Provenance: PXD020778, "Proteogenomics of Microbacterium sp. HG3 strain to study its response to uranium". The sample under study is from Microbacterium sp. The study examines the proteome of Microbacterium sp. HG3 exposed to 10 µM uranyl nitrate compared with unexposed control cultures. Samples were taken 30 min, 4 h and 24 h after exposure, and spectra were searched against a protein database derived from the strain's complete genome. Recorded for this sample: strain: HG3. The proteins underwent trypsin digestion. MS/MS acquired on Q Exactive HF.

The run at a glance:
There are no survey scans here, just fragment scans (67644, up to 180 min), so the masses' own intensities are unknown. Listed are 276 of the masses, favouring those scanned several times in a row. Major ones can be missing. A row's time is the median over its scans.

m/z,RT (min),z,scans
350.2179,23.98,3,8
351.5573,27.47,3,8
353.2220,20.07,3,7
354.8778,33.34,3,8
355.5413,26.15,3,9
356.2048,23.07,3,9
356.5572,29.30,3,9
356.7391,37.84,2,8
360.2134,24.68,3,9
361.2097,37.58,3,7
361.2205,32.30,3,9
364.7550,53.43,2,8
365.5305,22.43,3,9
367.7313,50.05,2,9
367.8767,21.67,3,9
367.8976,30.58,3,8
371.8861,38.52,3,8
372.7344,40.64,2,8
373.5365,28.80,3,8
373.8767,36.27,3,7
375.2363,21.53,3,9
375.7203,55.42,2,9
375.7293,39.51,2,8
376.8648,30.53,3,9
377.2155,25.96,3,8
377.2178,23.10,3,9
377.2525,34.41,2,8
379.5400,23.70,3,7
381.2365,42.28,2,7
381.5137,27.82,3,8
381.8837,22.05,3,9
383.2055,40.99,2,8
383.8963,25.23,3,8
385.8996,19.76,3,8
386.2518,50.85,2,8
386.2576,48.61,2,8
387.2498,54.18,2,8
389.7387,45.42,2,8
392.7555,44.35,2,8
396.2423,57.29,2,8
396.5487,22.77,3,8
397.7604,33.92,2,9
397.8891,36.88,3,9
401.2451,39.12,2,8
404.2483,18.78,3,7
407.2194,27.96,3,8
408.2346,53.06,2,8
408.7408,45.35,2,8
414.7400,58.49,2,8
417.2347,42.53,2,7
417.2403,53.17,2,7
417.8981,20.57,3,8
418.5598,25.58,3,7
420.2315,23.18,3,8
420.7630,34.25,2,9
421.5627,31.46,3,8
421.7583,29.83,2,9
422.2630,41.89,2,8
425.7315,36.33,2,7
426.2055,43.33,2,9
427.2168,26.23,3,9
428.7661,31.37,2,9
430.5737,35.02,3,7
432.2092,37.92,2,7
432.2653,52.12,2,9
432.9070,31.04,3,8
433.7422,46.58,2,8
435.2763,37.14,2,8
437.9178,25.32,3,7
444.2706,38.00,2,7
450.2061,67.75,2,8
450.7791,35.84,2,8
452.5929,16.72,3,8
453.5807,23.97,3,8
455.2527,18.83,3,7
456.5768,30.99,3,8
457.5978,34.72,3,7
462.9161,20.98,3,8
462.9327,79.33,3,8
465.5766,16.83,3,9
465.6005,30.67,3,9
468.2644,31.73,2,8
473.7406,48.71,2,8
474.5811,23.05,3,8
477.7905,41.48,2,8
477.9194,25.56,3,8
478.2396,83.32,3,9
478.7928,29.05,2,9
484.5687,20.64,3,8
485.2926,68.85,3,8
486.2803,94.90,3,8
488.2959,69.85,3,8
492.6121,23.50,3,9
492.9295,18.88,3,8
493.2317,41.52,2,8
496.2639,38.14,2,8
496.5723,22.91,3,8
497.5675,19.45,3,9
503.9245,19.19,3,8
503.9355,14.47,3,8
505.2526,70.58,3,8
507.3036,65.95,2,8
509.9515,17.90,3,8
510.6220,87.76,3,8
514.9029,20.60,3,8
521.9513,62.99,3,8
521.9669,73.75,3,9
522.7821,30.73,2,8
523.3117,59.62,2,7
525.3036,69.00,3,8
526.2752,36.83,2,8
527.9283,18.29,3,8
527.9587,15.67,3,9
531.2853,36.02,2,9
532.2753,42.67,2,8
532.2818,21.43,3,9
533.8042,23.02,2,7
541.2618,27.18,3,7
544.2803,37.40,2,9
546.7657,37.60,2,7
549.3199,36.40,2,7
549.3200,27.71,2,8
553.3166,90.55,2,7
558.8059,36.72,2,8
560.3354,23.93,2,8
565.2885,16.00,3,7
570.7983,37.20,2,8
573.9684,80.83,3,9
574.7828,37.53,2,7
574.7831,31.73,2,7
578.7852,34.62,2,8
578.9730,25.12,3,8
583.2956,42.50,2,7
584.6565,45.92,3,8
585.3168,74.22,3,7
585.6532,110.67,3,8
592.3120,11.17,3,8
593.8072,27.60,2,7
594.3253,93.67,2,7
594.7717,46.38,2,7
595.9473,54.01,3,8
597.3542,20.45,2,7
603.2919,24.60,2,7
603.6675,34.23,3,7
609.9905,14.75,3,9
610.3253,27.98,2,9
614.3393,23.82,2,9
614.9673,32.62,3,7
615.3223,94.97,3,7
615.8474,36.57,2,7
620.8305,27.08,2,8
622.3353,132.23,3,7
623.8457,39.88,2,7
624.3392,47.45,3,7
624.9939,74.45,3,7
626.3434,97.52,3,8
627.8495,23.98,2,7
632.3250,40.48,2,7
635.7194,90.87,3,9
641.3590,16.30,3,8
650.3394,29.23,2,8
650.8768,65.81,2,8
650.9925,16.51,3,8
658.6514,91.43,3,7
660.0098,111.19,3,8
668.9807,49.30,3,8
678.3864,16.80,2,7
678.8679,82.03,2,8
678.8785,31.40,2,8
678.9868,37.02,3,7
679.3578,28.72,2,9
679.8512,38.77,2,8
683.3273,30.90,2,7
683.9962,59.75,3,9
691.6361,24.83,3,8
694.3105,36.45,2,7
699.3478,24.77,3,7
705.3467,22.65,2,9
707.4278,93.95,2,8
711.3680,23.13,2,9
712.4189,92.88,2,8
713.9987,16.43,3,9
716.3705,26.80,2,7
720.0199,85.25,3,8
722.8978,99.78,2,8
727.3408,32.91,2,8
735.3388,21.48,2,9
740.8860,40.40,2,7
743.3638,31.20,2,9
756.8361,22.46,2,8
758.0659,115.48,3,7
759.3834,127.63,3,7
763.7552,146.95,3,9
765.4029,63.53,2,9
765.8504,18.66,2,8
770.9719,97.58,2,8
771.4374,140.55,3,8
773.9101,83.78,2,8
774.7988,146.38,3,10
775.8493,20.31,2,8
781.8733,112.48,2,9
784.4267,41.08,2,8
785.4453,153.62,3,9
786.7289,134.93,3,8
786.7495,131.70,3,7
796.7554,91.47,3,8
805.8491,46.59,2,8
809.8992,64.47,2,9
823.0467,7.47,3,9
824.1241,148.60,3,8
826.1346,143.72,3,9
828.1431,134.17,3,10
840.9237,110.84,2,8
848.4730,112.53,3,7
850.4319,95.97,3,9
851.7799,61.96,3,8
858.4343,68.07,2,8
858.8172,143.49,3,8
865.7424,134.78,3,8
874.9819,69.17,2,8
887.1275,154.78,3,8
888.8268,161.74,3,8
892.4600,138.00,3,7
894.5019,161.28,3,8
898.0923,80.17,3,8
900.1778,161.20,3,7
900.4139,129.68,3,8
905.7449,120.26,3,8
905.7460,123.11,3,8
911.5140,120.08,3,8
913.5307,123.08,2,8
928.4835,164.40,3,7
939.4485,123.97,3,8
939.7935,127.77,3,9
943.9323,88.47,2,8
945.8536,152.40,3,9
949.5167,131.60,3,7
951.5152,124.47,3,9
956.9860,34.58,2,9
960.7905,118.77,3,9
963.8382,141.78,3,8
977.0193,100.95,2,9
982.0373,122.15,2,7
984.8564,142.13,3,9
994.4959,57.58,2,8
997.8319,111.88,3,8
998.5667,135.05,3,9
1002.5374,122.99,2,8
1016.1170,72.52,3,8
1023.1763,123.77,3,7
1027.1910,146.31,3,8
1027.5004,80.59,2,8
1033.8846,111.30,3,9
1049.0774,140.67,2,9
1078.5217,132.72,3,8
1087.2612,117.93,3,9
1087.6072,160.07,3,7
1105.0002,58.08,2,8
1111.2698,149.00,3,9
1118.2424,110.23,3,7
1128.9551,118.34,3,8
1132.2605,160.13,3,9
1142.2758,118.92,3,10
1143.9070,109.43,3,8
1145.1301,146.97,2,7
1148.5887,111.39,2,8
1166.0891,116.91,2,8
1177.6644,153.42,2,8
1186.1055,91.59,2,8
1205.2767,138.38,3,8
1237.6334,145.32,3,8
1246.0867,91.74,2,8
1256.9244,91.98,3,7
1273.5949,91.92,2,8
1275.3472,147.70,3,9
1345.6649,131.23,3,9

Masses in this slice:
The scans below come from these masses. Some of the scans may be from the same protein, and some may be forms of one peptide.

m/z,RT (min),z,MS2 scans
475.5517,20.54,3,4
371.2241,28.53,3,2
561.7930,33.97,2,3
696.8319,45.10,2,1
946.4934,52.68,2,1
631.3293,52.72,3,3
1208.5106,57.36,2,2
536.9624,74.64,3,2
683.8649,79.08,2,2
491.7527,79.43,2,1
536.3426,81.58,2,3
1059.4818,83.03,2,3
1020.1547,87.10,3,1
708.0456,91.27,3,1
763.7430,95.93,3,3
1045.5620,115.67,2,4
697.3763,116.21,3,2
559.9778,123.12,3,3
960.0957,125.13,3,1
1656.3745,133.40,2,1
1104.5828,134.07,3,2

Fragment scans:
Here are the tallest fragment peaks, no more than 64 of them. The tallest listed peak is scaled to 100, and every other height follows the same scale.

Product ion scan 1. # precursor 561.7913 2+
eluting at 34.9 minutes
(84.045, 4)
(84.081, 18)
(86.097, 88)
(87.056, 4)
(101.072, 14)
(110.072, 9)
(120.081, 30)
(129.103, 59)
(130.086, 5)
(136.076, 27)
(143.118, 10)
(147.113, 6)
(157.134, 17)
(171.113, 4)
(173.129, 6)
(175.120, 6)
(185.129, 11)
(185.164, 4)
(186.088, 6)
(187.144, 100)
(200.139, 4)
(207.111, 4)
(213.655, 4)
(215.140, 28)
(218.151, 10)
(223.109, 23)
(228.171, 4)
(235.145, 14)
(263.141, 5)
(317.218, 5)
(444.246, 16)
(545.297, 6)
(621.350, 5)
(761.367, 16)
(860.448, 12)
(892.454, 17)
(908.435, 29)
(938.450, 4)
Putative peptide: TLFSETPEAK
Confidence: 90%
Peak assignments: 147.11 [y1 +K]; 218.15 [y2 +A]; 444.25 [y4 +PE]; 545.30 [y5 +T]; 761.37 [y7 +SE]; 908.44 [y8 +F]; 215.14 [b2 +TL]; 129.10 [y1-H2O]; 130.09 [y1-NH3]; 200.14 [y2-H2O]; 187.14 [a2]; 84.05 [imm. E-H2O]; 84.08 [imm. K-NH3]; 86.10 [imm. L/I]; 120.08 [imm. F]

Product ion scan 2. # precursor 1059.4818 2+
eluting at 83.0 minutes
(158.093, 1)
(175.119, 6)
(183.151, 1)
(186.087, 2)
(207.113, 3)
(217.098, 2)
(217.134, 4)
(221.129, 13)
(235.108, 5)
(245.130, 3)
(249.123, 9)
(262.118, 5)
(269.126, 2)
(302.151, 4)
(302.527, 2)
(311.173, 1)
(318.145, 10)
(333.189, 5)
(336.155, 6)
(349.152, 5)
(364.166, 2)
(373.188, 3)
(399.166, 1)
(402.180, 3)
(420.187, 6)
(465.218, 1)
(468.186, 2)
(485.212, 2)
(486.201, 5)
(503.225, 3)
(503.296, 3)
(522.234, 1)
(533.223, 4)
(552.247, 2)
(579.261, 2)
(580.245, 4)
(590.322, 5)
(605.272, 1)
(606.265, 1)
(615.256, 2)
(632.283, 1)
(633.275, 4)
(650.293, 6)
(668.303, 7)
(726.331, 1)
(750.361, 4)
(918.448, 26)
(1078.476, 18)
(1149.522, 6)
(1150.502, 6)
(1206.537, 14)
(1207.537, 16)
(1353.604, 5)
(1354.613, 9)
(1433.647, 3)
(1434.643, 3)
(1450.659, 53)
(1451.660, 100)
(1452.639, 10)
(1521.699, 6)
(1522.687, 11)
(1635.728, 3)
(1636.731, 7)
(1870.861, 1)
Putative peptide: TFSFNAPFGAC[Carbamidomethyl]PAC[Carbamidomethyl]SGLGTR
Confidence: 99%
Peak assignments: 175.12 [y1 +R]; 333.19 [y3 +GT]; 503.30 [y5 +GL]; 590.32 [y6 +S]; 750.36 [y7 +C[Carbamidomethyl]]; 918.45 [y9 +PA]; 1078.48 [y10 +C[Carbamidomethyl]]; 1149.52 [y11 +A]; 1206.54 [y12 +G]; 1353.60 [y13 +F]; 1450.66 [y14 +P]; 1521.70 [y15 +A]; 1635.73 [y16 +N]; 249.12 [b2 +TF]; 336.16 [b3 +S]; 668.30 [b6 +FNA]; 158.09 [y1-NH3]; 1433.65 [y14-NH3]; 318.15 [b3-H2O]; 465.22 [b4-H2O]; 579.26 [b5-H2O]; 580.25 [b5-NH3]; 650.29 [b6-H2O]; 221.13 [a2]; 186.09 [int(NA)]; 207.11 [int(FS-CO)]; 217.10 [int(FS-H2O)]; 217.13 [int(PF-CO)]; 235.11 [int(FS)]; 245.13 [int(PF)]; 262.12 [int(FN)]; 302.15 [int(PFG)]; 349.15 [int(SFN)]; 373.19 [int(APFG)]; 420.19 [int(SFNA)]; 1207.54 [y12 isotope]; 1434.64 [y14-NH3 isotope]

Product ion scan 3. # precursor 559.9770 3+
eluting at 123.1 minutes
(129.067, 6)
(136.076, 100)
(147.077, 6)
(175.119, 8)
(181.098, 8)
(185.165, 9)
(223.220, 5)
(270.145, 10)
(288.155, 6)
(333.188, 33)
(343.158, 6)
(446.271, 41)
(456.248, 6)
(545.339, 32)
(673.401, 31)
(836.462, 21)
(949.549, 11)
Putative peptide: SSLVNDILYQVLASR
Confidence: 99%
Peak assignments: 175.12 [y1 +R]; 333.19 [y3 +AS]; 446.27 [y4 +L]; 545.34 [y5 +V]; 673.40 [y6 +Q]; 836.46 [y7 +Y]; 949.55 [y8 +L]; 288.16 [b3 +SSL]; 270.15 [b3-H2O]; 147.08 [a2]; 343.16 [int(NDI)]; 456.25 [int(NDIL)]; 136.08 [imm. Y]

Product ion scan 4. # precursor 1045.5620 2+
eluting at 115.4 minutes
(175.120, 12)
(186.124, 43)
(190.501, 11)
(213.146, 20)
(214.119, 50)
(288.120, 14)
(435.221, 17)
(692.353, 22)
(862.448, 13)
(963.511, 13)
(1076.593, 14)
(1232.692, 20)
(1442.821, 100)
Putative peptide: NVTADFPLGVLTAVTGVSGSGK
Confidence: 90%
Peak assignments: 435.22 [y5]; 692.35 [y8 +TGV]; 963.51 [y11 +TAV]; 1076.59 [y12 +L]; 1232.69 [y14 +GV]; 1442.82 [y16 +PL]; 214.12 [b2 +NV]; 186.12 [a2]; 288.12 [int(TAD)]

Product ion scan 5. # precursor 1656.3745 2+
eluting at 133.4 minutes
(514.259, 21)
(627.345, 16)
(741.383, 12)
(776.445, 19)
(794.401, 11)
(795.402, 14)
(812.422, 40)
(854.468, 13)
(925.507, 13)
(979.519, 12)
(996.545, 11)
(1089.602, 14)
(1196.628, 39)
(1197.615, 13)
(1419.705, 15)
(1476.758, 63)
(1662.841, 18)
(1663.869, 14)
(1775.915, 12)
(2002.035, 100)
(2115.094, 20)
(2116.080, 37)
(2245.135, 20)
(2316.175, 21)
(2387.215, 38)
Putative peptide: AASGQVINALAAELPELWGGSADLAESNLTTIK with an M+1 precursor
Confidence: 80%
Lower-ranked matches: AASGQVINALAAQLPELWGGSADLAESNLTTIK with an M+2 precursor 5%; none of these 15%
The fragments do not clearly separate these candidates.
Peak assignments under the best match: 776.45 [y7]; 1089.60 [y10 +LAE]; 1419.71 [y14]; 1476.76 [y15 +G]; 1662.84 [y16 +W]; 1775.92 [y17 +L]; 2002.04 [y19 +PE]; 2115.09 [y20 +L]; 514.26 [b6]; 627.35 [b7 +I]; 741.38 [b8 +N]; 812.42 [b9 +A]; 925.51 [b10 +L]; 996.55 [b11 +A]; 1196.63 [b13 +AE]; 794.40 [b9-H2O]; 795.40 [b9-NH3]; 979.52 [b11-NH3]; 2116.08 [y20 isotope]

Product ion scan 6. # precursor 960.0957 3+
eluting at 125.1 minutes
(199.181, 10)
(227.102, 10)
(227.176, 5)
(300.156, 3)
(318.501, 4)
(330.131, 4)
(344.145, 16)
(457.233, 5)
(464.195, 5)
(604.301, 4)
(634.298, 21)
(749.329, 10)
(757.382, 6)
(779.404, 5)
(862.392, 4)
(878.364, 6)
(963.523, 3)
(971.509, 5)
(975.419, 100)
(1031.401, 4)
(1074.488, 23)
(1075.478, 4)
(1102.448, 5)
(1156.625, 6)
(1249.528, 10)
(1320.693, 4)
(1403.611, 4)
Putative peptide: GNAC[Carbamidomethyl]VDDAVEAFLLDDVVPEDGLRC[Carbamidomethyl]E
Confidence: 90%
Peak assignments: 464.20 [y3 +RC[Carbamidomethyl]E]; 634.30 [y5 +GL]; 749.33 [y6 +D]; 878.36 [y7 +E]; 975.42 [y8 +P]; 1074.49 [y9 +V]; 1403.61 [y12 +DDV]; 1031.40 [b10]; 1102.45 [b11 +A]; 1249.53 [b12 +F]; 199.18 [int(LL-CO)]; 227.10 [int(PE)]; 227.18 [int(LL)]; 300.16 [int(AVE)]; 330.13 [int(VDD)]; 344.15 [int(LDD)]; 457.23 [int(LLDD)]

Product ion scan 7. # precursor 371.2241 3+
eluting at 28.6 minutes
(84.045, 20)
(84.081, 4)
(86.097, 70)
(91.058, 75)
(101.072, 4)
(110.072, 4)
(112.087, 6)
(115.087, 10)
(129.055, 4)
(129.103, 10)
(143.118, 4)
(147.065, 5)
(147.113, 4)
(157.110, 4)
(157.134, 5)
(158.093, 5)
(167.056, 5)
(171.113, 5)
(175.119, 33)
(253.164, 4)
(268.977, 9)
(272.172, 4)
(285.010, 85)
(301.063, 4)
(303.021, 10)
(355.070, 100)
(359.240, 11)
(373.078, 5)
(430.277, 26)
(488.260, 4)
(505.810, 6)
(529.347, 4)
Putative peptide: TPDRLVAAIR
Confidence: 99%
Peak assignments: 175.12 [y1 +R]; 359.24 [y3 +AI]; 430.28 [y4 +A]; 529.35 [y5 +V]; 505.81 [y9 2+]; 157.11 [y1-H2O]; 158.09 [y1-NH3]; 171.11 [a2]; 86.10 [imm. L/I]; 112.09 [imm. R-NH3]

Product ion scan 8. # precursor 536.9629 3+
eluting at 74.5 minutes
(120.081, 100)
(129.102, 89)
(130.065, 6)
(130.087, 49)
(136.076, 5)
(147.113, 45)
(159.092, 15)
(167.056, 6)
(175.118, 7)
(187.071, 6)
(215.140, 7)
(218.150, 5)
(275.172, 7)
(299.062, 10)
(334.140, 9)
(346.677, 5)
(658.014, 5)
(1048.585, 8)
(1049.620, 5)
Putative peptide: KGEFVDLFRELGAK
Confidence: 90%
Peak assignments: 147.11 [y1 +K]; 218.15 [y2 +A]; 275.17 [y3 +G]; 1048.59 [y9]; 129.10 [y1-H2O]; 130.09 [y1-NH3]; 187.07 [int(GE)]; 334.14 [int(GEF)]; 120.08 [imm. F]

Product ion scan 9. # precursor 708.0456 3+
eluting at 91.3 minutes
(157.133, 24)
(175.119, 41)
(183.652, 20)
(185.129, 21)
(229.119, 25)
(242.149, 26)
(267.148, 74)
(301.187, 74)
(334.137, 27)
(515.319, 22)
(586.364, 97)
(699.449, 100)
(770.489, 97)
Putative peptide: GALDPEARDDAGALALANILR
Confidence: 90%
Peak assignments: 175.12 [y1 +R]; 586.36 [y5]; 699.45 [y6 +L]; 770.49 [y7 +A]; 242.15 [b3 +GAL]; 157.13 [int(AL-CO)]; 185.13 [int(AL)]; 229.12 [int(LD)]

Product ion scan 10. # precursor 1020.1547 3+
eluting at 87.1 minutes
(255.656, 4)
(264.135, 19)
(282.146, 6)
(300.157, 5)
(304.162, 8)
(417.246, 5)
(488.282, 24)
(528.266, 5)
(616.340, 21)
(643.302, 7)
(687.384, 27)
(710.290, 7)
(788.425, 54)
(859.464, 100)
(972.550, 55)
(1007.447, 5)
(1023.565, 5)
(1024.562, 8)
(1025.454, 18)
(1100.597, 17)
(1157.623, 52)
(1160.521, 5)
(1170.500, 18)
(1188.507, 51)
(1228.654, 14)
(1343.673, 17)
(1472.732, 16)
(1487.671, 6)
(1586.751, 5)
Putative peptide: EAGWEHPAFYPTTVEDAGQLATAQALER
Confidence: 99%
Peak assignments: 304.16 [y2 +ER]; 417.25 [y3 +L]; 488.28 [y4 +A]; 616.34 [y5 +Q]; 687.38 [y6 +A]; 788.43 [y7 +T]; 859.46 [y8 +A]; 972.55 [y9 +L]; 1100.60 [y10 +Q]; 1157.62 [y11 +G]; 1228.65 [y12 +A]; 1343.67 [y13 +D]; 1472.73 [y14 +E]; 710.29 [b6]; 1025.45 [b9 +PAF]; 1188.51 [b10 +Y]; 1487.67 [b13 +PTT]; 1586.75 [b14 +V]; 300.16 [y5-NH3 2+]; 1007.45 [b9-H2O]; 1170.50 [b10-H2O]; 1160.52 [a10]; 528.27 [int(PTTVE)]

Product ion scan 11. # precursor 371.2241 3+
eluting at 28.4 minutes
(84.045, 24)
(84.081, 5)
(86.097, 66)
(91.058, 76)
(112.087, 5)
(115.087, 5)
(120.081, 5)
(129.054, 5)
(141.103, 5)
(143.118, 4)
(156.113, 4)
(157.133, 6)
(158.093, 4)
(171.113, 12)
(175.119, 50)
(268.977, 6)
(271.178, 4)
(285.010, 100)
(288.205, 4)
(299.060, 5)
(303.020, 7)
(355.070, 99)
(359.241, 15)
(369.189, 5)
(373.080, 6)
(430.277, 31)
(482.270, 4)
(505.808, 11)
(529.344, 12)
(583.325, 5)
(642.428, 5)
Same precursor as scan 7 and at about the same time. Shared peaks include that scan's y1, y3, y4, y5 and y9 2+.
Putative peptide: TPDRLVAAIR
Confidence: 99%
Peak assignments: 175.12 [y1 +R]; 288.21 [y2 +I]; 359.24 [y3 +A]; 430.28 [y4 +A]; 529.34 [y5 +V]; 642.43 [y6 +L]; 505.81 [y9 2+ +PDR]; 583.33 [b5]; 158.09 [y1-NH3]; 271.18 [y2-NH3]; 171.11 [a2]; 369.19 [int(PDR)]; 482.27 [int(PDRL)]; 86.10 [imm. L/I]; 112.09 [imm. R-NH3]

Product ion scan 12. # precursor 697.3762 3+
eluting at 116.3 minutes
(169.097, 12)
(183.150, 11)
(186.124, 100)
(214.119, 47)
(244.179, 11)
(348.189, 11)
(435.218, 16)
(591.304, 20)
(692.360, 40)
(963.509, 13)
Same neutral mass as scan 4, at another charge. Recurring here: that scan's b2, y5, y8 and y11.
Putative peptide: NVTADFPLGVLTAVTGVSGSGK
Confidence: 90%
Peak assignments: 348.19 [y4]; 435.22 [y5 +S]; 591.30 [y7 +GV]; 692.36 [y8 +T]; 963.51 [y11 +TAV]; 214.12 [b2 +NV]; 186.12 [a2]

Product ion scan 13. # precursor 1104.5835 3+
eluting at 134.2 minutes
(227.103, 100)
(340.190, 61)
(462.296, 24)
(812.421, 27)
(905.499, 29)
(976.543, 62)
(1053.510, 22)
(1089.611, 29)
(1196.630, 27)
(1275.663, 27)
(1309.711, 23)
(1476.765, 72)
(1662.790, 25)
Putative peptide: AASGQVINALAAELPELWGGSADLAESNLTTIK with an M+1 precursor
Confidence: 80%
Lower-ranked matches: none of these 20%
Peak assignments: 462.30 [y4]; 905.50 [y8]; 976.54 [y9 +A]; 1089.61 [y10 +L]; 1275.66 [y12 +AD]; 1476.77 [y15 +GGS]; 812.42 [b9]; 1196.63 [b13]; 1309.71 [b14 +L]; 227.10 [int(PE)]; 340.19 [int(ELP)]

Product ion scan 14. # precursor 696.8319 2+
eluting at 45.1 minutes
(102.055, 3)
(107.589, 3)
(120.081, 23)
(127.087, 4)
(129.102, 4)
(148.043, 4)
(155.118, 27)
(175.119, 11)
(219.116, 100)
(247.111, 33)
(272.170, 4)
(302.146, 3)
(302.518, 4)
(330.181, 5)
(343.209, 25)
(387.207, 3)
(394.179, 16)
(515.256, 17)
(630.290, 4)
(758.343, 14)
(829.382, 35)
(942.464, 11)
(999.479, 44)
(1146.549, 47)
Putative peptide: M[Oxidation]VFGLAQDGDAPR
Confidence: 99%
Peak assignments: 175.12 [y1 +R]; 272.17 [y2 +P]; 343.21 [y3 +A]; 515.26 [y5 +GD]; 630.29 [y6 +D]; 758.34 [y7 +Q]; 829.38 [y8 +A]; 942.46 [y9 +L]; 999.48 [y10 +G]; 1146.55 [y11 +F]; 247.11 [b2 +M[Oxidation]V]; 394.18 [b3 +F]; 330.18 [b3-CH4SO]; 219.12 [a2]; 120.08 [imm. F]

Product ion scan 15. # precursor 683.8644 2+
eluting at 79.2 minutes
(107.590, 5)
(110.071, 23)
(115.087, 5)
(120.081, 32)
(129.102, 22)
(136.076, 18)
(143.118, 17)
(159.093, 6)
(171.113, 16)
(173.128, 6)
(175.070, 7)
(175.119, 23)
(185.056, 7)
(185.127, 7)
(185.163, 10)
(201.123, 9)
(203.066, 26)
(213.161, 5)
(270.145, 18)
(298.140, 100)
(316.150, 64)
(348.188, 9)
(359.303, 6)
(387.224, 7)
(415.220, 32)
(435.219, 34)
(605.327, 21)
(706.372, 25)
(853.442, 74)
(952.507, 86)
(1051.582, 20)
Putative peptide: DSLVVFTGLSGSGK
Confidence: 99%
Peak assignments: 348.19 [y4]; 435.22 [y5 +S]; 605.33 [y7 +GL]; 706.37 [y8 +T]; 853.44 [y9 +F]; 952.51 [y10 +V]; 1051.58 [y11 +V]; 203.07 [b2 +DS]; 316.15 [b3 +L]; 415.22 [b4 +V]; 129.10 [y1-H2O]; 185.06 [b2-H2O]; 298.14 [b3-H2O]; 175.07 [a2]; 387.22 [a4]; 143.12 [int(GL-CO)]; 171.11 [int(GL)]; 173.13 [int(SL-CO)]; 185.16 [int(LV-CO)]; 201.12 [int(SL)]; 213.16 [int(LV)]; 120.08 [imm. F]

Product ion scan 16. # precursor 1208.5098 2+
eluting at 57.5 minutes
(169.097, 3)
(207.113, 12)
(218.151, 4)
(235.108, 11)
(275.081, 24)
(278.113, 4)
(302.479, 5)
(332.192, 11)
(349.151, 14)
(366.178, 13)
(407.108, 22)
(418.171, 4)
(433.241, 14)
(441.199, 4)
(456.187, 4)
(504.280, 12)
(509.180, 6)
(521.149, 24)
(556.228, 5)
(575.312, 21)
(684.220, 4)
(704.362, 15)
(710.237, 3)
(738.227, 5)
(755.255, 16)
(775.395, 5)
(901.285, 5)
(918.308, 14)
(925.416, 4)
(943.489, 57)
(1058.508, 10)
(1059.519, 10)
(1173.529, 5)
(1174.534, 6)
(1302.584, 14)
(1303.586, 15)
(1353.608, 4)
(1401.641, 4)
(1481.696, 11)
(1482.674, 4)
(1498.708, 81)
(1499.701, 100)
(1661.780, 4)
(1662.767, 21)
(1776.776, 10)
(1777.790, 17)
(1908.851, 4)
Putative peptide: AYNC[Carbamidomethyl]MDYPVEDDPAAEAATNAK
Confidence: 99%
Peak assignments: 218.15 [y2 +AK]; 332.19 [y3 +N]; 433.24 [y4 +T]; 504.28 [y5 +A]; 575.31 [y6 +A]; 704.36 [y7 +E]; 775.40 [y8 +A]; 943.49 [y10 +PA]; 1058.51 [y11 +D]; 1173.53 [y12 +D]; 1302.58 [y13 +E]; 1401.64 [y14 +V]; 1498.71 [y15 +P]; 1661.78 [y16 +Y]; 1776.78 [y17 +D]; 235.11 [b2 +AY]; 349.15 [b3 +N]; 509.18 [b4 +C[Carbamidomethyl]]; 755.26 [b6 +MD]; 918.31 [b7 +Y]; 1481.70 [y15-NH3]; 738.23 [b6-NH3]; 901.29 [b7-NH3]; 207.11 [a2]; 169.10 [int(PA)]; 275.08 [int(NC[Carbamidomethyl])]; 278.11 [int(YN)]; 407.11 [int(C[Carbamidomethyl]MD)]; 441.20 [int(PVED)]; 521.15 [int(NC[Carbamidomethyl]MD)]; 556.23 [int(PVEDD)]; 1059.52 [y11 isotope]; 1174.53 [y12 isotope]; 1303.59 [y13 isotope]; 1499.70 [y15 isotope]; 1777.79 [y17 isotope]

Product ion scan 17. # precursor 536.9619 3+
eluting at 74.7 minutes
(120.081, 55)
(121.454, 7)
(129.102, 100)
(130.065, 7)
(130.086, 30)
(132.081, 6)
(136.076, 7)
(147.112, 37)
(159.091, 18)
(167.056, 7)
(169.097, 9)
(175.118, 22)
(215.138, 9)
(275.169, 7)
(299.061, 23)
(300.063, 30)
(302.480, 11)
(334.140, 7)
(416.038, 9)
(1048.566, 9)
The same precursor as scan 8 and at about the same time. The peaks in common include scan 8's y1, y3 and y9.
Putative peptide: KGEFVDLFRELGAK
Confidence: 60%
Lower-ranked matches: none of these 40%
Peak assignments: 147.11 [y1 +K]; 275.17 [y3 +GA]; 1048.57 [y9]; 129.10 [y1-H2O]; 130.09 [y1-NH3]; 169.10 [b2-NH3]; 334.14 [int(GEF)]; 120.08 [imm. F]

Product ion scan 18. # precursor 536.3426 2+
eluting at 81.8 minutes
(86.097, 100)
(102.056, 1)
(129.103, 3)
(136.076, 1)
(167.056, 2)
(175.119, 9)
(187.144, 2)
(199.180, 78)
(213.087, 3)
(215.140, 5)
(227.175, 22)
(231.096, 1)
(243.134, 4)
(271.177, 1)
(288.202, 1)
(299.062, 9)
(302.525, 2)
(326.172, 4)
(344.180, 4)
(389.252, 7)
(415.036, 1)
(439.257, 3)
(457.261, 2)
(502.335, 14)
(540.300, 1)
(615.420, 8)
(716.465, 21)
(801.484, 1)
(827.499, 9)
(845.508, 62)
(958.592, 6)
Putative peptide: LIETLLTLR
Confidence: 99%
Peak assignments: 175.12 [y1 +R]; 288.20 [y2 +L]; 389.25 [y3 +T]; 502.34 [y4 +L]; 615.42 [y5 +L]; 716.47 [y6 +T]; 845.51 [y7 +E]; 958.59 [y8 +I]; 227.18 [b2 +LI]; 457.26 [b4 +ET]; 271.18 [y2-NH3]; 827.50 [y7-H2O]; 439.26 [b4-H2O]; 199.18 [a2]; 187.14 [int(TL-CO)]; 213.09 [int(ET-H2O)]; 215.14 [int(TL)]; 231.10 [int(ET)]; 243.13 [int(IE)]; 326.17 [int(IET-H2O)]; 344.18 [int(IET)]; 86.10 [imm. L/I]; 102.06 [imm. E]

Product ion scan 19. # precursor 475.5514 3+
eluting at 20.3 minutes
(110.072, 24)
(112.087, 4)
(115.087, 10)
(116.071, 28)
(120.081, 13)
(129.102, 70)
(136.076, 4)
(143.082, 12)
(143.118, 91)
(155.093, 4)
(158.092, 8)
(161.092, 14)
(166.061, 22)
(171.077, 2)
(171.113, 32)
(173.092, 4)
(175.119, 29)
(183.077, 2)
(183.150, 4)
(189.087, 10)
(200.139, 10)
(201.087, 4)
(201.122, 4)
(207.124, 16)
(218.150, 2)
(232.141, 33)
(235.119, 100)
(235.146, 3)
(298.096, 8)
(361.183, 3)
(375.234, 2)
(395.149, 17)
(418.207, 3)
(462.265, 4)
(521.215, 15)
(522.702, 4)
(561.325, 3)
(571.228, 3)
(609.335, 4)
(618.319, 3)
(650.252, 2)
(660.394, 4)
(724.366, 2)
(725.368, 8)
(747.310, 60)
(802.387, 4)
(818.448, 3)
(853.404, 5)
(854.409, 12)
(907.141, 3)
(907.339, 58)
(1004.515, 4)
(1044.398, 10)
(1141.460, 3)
Putative peptide: IGIPHC[Carbamidomethyl]PEC[Carbamidomethyl]GER
Confidence: 99%
Peak assignments: 175.12 [y1 +R]; 361.18 [y3 +GE]; 521.22 [y4 +C[Carbamidomethyl]]; 650.25 [y5 +E]; 747.31 [y6 +P]; 907.34 [y7 +C[Carbamidomethyl]]; 1044.40 [y8 +H]; 522.70 [y8 2+]; 1141.46 [y9 +P]; 571.23 [y9 2+]; 171.11 [b2 +IG]; 158.09 [y1-NH3]; 143.12 [a2]; 207.12 [int(PH-CO)]; 235.12 [int(PH)]; 298.10 [int(HC[Carbamidomethyl])]; 395.15 [int(PHC[Carbamidomethyl])]; 110.07 [imm. H]; 112.09 [imm. R-NH3]

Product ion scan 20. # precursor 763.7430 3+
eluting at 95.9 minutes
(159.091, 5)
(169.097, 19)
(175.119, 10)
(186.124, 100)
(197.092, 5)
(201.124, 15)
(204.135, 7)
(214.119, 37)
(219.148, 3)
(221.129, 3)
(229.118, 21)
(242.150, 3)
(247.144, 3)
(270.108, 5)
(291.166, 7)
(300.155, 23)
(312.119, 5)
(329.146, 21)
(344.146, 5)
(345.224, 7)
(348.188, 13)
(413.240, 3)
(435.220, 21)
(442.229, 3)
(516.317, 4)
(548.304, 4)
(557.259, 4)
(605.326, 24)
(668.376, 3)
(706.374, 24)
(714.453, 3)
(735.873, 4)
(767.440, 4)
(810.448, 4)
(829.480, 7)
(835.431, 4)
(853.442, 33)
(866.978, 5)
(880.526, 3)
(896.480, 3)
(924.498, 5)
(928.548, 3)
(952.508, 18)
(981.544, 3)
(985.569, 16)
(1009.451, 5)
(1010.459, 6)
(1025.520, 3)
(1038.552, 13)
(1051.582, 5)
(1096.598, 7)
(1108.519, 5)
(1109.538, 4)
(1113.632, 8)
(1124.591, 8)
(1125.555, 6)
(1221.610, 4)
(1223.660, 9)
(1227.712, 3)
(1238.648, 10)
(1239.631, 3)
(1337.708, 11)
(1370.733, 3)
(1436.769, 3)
Putative peptide: NVDLDIPRDSLVVFTGLSGSGK
Confidence: 50%
Lower-ranked matches: NVDIDIPRDSLVVFTGLSGSGK 50%
The sequence fits with Ile and with Leu.
Peak assignments under the best match: 204.14 [y2 +GK]; 291.17 [y3 +S]; 348.19 [y4 +G]; 435.22 [y5 +S]; 548.30 [y6 +L]; 605.33 [y7 +G]; 706.37 [y8 +T]; 853.44 [y9 +F]; 952.51 [y10 +V]; 1051.58 [y11 +V]; 810.45 [y16 2+]; 866.98 [y17 2+ +I]; 924.50 [y18 2+ +D]; 1038.55 [y20 2+ +DL]; 214.12 [b2 +NV]; 329.15 [b3 +D]; 442.23 [b4 +L]; 557.26 [b5 +D]; 1125.56 [b10]; 1238.65 [b11 +L]; 1337.71 [b12 +V]; 1436.77 [b13 +V]; 835.43 [y9-H2O]; 197.09 [b2-NH3]; 312.12 [b3-NH3]; 1108.52 [b10-NH3]; 1221.61 [b11-NH3]; 186.12 [a2]; 201.12 [int(SL)]; 219.15 [int(VF-CO)]; 247.14 [int(VF)]; 344.15 [int(DLD)]; 668.38 [int(PRDSLV)]
Probably mixed in: DLALQGVDVVLVER/2 at m/z 763.43, with 175.12 [y1]; 229.12 [b2]; 300.16 [b3]; 413.24 [b4]; 516.32 [y4]; 714.45 [y6]; 829.48 [y7]; 928.55 [y8]; 985.57 [y9]; 1113.63 [y10]

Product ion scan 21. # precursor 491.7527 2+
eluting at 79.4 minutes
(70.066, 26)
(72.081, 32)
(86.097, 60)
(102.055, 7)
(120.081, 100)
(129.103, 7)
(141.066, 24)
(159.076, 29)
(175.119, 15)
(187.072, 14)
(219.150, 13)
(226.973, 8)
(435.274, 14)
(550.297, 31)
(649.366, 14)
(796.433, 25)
Putative peptide: GEFVDLFR
Confidence: 99%
Peak assignments: 175.12 [y1 +R]; 435.27 [y3 +LF]; 550.30 [y4 +D]; 649.37 [y5 +V]; 796.43 [y6 +F]; 187.07 [b2 +GE]; 159.08 [a2]; 72.08 [imm. V]; 86.10 [imm. L/I]; 102.06 [imm. E]; 120.08 [imm. F]

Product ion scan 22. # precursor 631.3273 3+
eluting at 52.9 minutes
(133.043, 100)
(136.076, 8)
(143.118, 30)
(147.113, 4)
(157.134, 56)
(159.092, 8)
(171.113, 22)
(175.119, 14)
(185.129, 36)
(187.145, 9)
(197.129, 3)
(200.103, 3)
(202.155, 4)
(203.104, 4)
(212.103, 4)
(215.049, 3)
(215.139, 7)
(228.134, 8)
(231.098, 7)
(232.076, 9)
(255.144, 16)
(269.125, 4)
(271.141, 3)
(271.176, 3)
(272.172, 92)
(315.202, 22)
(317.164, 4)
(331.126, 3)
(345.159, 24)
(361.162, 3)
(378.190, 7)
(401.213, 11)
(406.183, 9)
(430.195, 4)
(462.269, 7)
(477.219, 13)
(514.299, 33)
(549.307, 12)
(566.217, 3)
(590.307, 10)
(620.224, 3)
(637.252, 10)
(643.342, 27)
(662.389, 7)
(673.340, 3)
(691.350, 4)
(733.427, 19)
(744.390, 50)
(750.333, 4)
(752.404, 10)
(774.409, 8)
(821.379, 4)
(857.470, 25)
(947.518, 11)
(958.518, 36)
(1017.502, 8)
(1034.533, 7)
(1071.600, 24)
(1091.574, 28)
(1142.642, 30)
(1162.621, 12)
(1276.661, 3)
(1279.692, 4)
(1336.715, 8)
Putative peptide: LAC[Carbamidomethyl]PNGHALTLTEIEPR
Confidence: 99%
Peak assignments: 175.12 [y1 +R]; 272.17 [y2 +P]; 401.21 [y3 +E]; 514.30 [y4 +I]; 643.34 [y5 +E]; 744.39 [y6 +T]; 857.47 [y7 +L]; 958.52 [y8 +T]; 1071.60 [y9 +L]; 1142.64 [y10 +A]; 1279.69 [y11 +H]; 1336.72 [y12 +G]; 774.41 [y14 2+ +PN]; 185.13 [b2 +LA]; 345.16 [b3 +C[Carbamidomethyl]]; 750.33 [b7]; 821.38 [b8 +A]; 255.14 [y2-NH3]; 1017.50 [b10-H2O]; 157.13 [a2]; 317.16 [a3]; 187.15 [int(LT-CO)]; 197.13 [int(LT-H2O)]; 203.10 [int(TE-CO)]; 212.10 [int(PN)]; 215.14 [int(LT)]; 231.10 [int(TE)]; 232.08 [int(AC[Carbamidomethyl])]; 269.13 [int(PNG)]; 406.18 [int(PNGH)]; 477.22 [int(PNGHA)]; 590.31 [int(PNGHAL)]; 133.04 [imm. C(cam)]

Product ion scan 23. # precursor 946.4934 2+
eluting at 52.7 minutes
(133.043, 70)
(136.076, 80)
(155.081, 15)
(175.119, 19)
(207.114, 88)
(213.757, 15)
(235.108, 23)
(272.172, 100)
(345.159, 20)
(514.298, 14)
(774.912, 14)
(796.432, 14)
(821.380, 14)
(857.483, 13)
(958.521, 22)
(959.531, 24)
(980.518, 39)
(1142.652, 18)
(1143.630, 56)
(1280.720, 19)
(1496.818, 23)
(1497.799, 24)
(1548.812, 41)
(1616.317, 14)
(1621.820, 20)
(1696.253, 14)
Same neutral mass as scan 22, in a different charge state and at about the same time. Recurring here: scan 22's b3, b8, y1, y2, y4, y7, y8 and y10.
Putative peptide: LAC[Carbamidomethyl]PNGHALTLTEIEPR
Confidence: 99%
Peak assignments: 175.12 [y1 +R]; 272.17 [y2 +P]; 514.30 [y4 +IE]; 857.48 [y7 +LTE]; 958.52 [y8 +T]; 1142.65 [y10 +AL]; 345.16 [b3 +LAC[Carbamidomethyl]]; 821.38 [b8]; 133.04 [imm. C(cam)]; 959.53 [y8 isotope]

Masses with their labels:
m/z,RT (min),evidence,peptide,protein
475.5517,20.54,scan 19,IGIPHC[Carbamidomethyl]PEC[Carbamidomethyl]GER,uvrA
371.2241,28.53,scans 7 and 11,TPDRLVAAIR,-
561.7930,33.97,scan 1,TLFSETPEAK,uvrA
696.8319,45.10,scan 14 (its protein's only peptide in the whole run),M[Oxidation]VFGLAQDGDAPR,cycA (rests on one peptide)
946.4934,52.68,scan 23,LAC[Carbamidomethyl]PNGHALTLTEIEPR,uvrA
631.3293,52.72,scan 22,LAC[Carbamidomethyl]PNGHALTLTEIEPR,uvrA
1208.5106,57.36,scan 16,AYNC[Carbamidomethyl]MDYPVEDDPAAEAATNAK,a variant or close relative of Alpha/beta hydrolase (A0AAD3ZZB6)
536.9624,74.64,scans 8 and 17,KGEFVDLFRELGAK,uvrA
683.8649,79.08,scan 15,DSLVVFTGLSGSGK,uvrA
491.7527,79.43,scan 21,GEFVDLFR,uvrA
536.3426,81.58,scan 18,LIETLLTLR,uvrA
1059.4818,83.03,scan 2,TFSFNAPFGAC[Carbamidomethyl]PAC[Carbamidomethyl]SGLGTR,uvrA
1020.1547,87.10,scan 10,EAGWEHPAFYPTTVEDAGQLATAQALER,-
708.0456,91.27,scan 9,GALDPEARDDAGALALANILR,-
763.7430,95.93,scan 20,NVDLDIPRDSLVVFTGLSGSGK (I or L uncertain),uvrA
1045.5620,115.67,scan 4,NVTADFPLGVLTAVTGVSGSGK,uvrA
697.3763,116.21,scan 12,NVTADFPLGVLTAVTGVSGSGK,uvrA
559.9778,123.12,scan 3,SSLVNDILYQVLASR,uvrA
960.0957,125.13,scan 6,GNAC[Carbamidomethyl]VDDAVEAFLLDDVVPEDGLRC[Carbamidomethyl]E,Alpha/beta hydrolase (A0AAD3ZZB6)
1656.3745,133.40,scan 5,AASGQVINALAAELPELWGGSADLAESNLTTIK with an M+1 precursor (uncertain),"Transketolase (A0A4Y4BAK9), if the peptide is right"
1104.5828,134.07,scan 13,AASGQVINALAAELPELWGGSADLAESNLTTIK with an M+1 precursor (uncertain),"Transketolase (A0A4Y4BAK9), if the peptide is right"

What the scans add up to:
- Scans 1, 2, 3, 4, 8, 12, 15, 18, 19, 20, 21, 22 and 23: 11 peptides of UvrABC system protein A (uvrA, A0AAJ5VDV8, Microbacterium maritypicum). These scans cover residues 24-45, 123-134, 167-180, 260-296, 540-548, 638-674 and 725-734 of its 962 residues. Scan 17 may belong here too.
- Scans 6 and 16: 2 peptides of Alpha/beta hydrolase (F6W70_03635, A0AAD3ZZB6, Microbacterium maritypicum) or of its close relatives.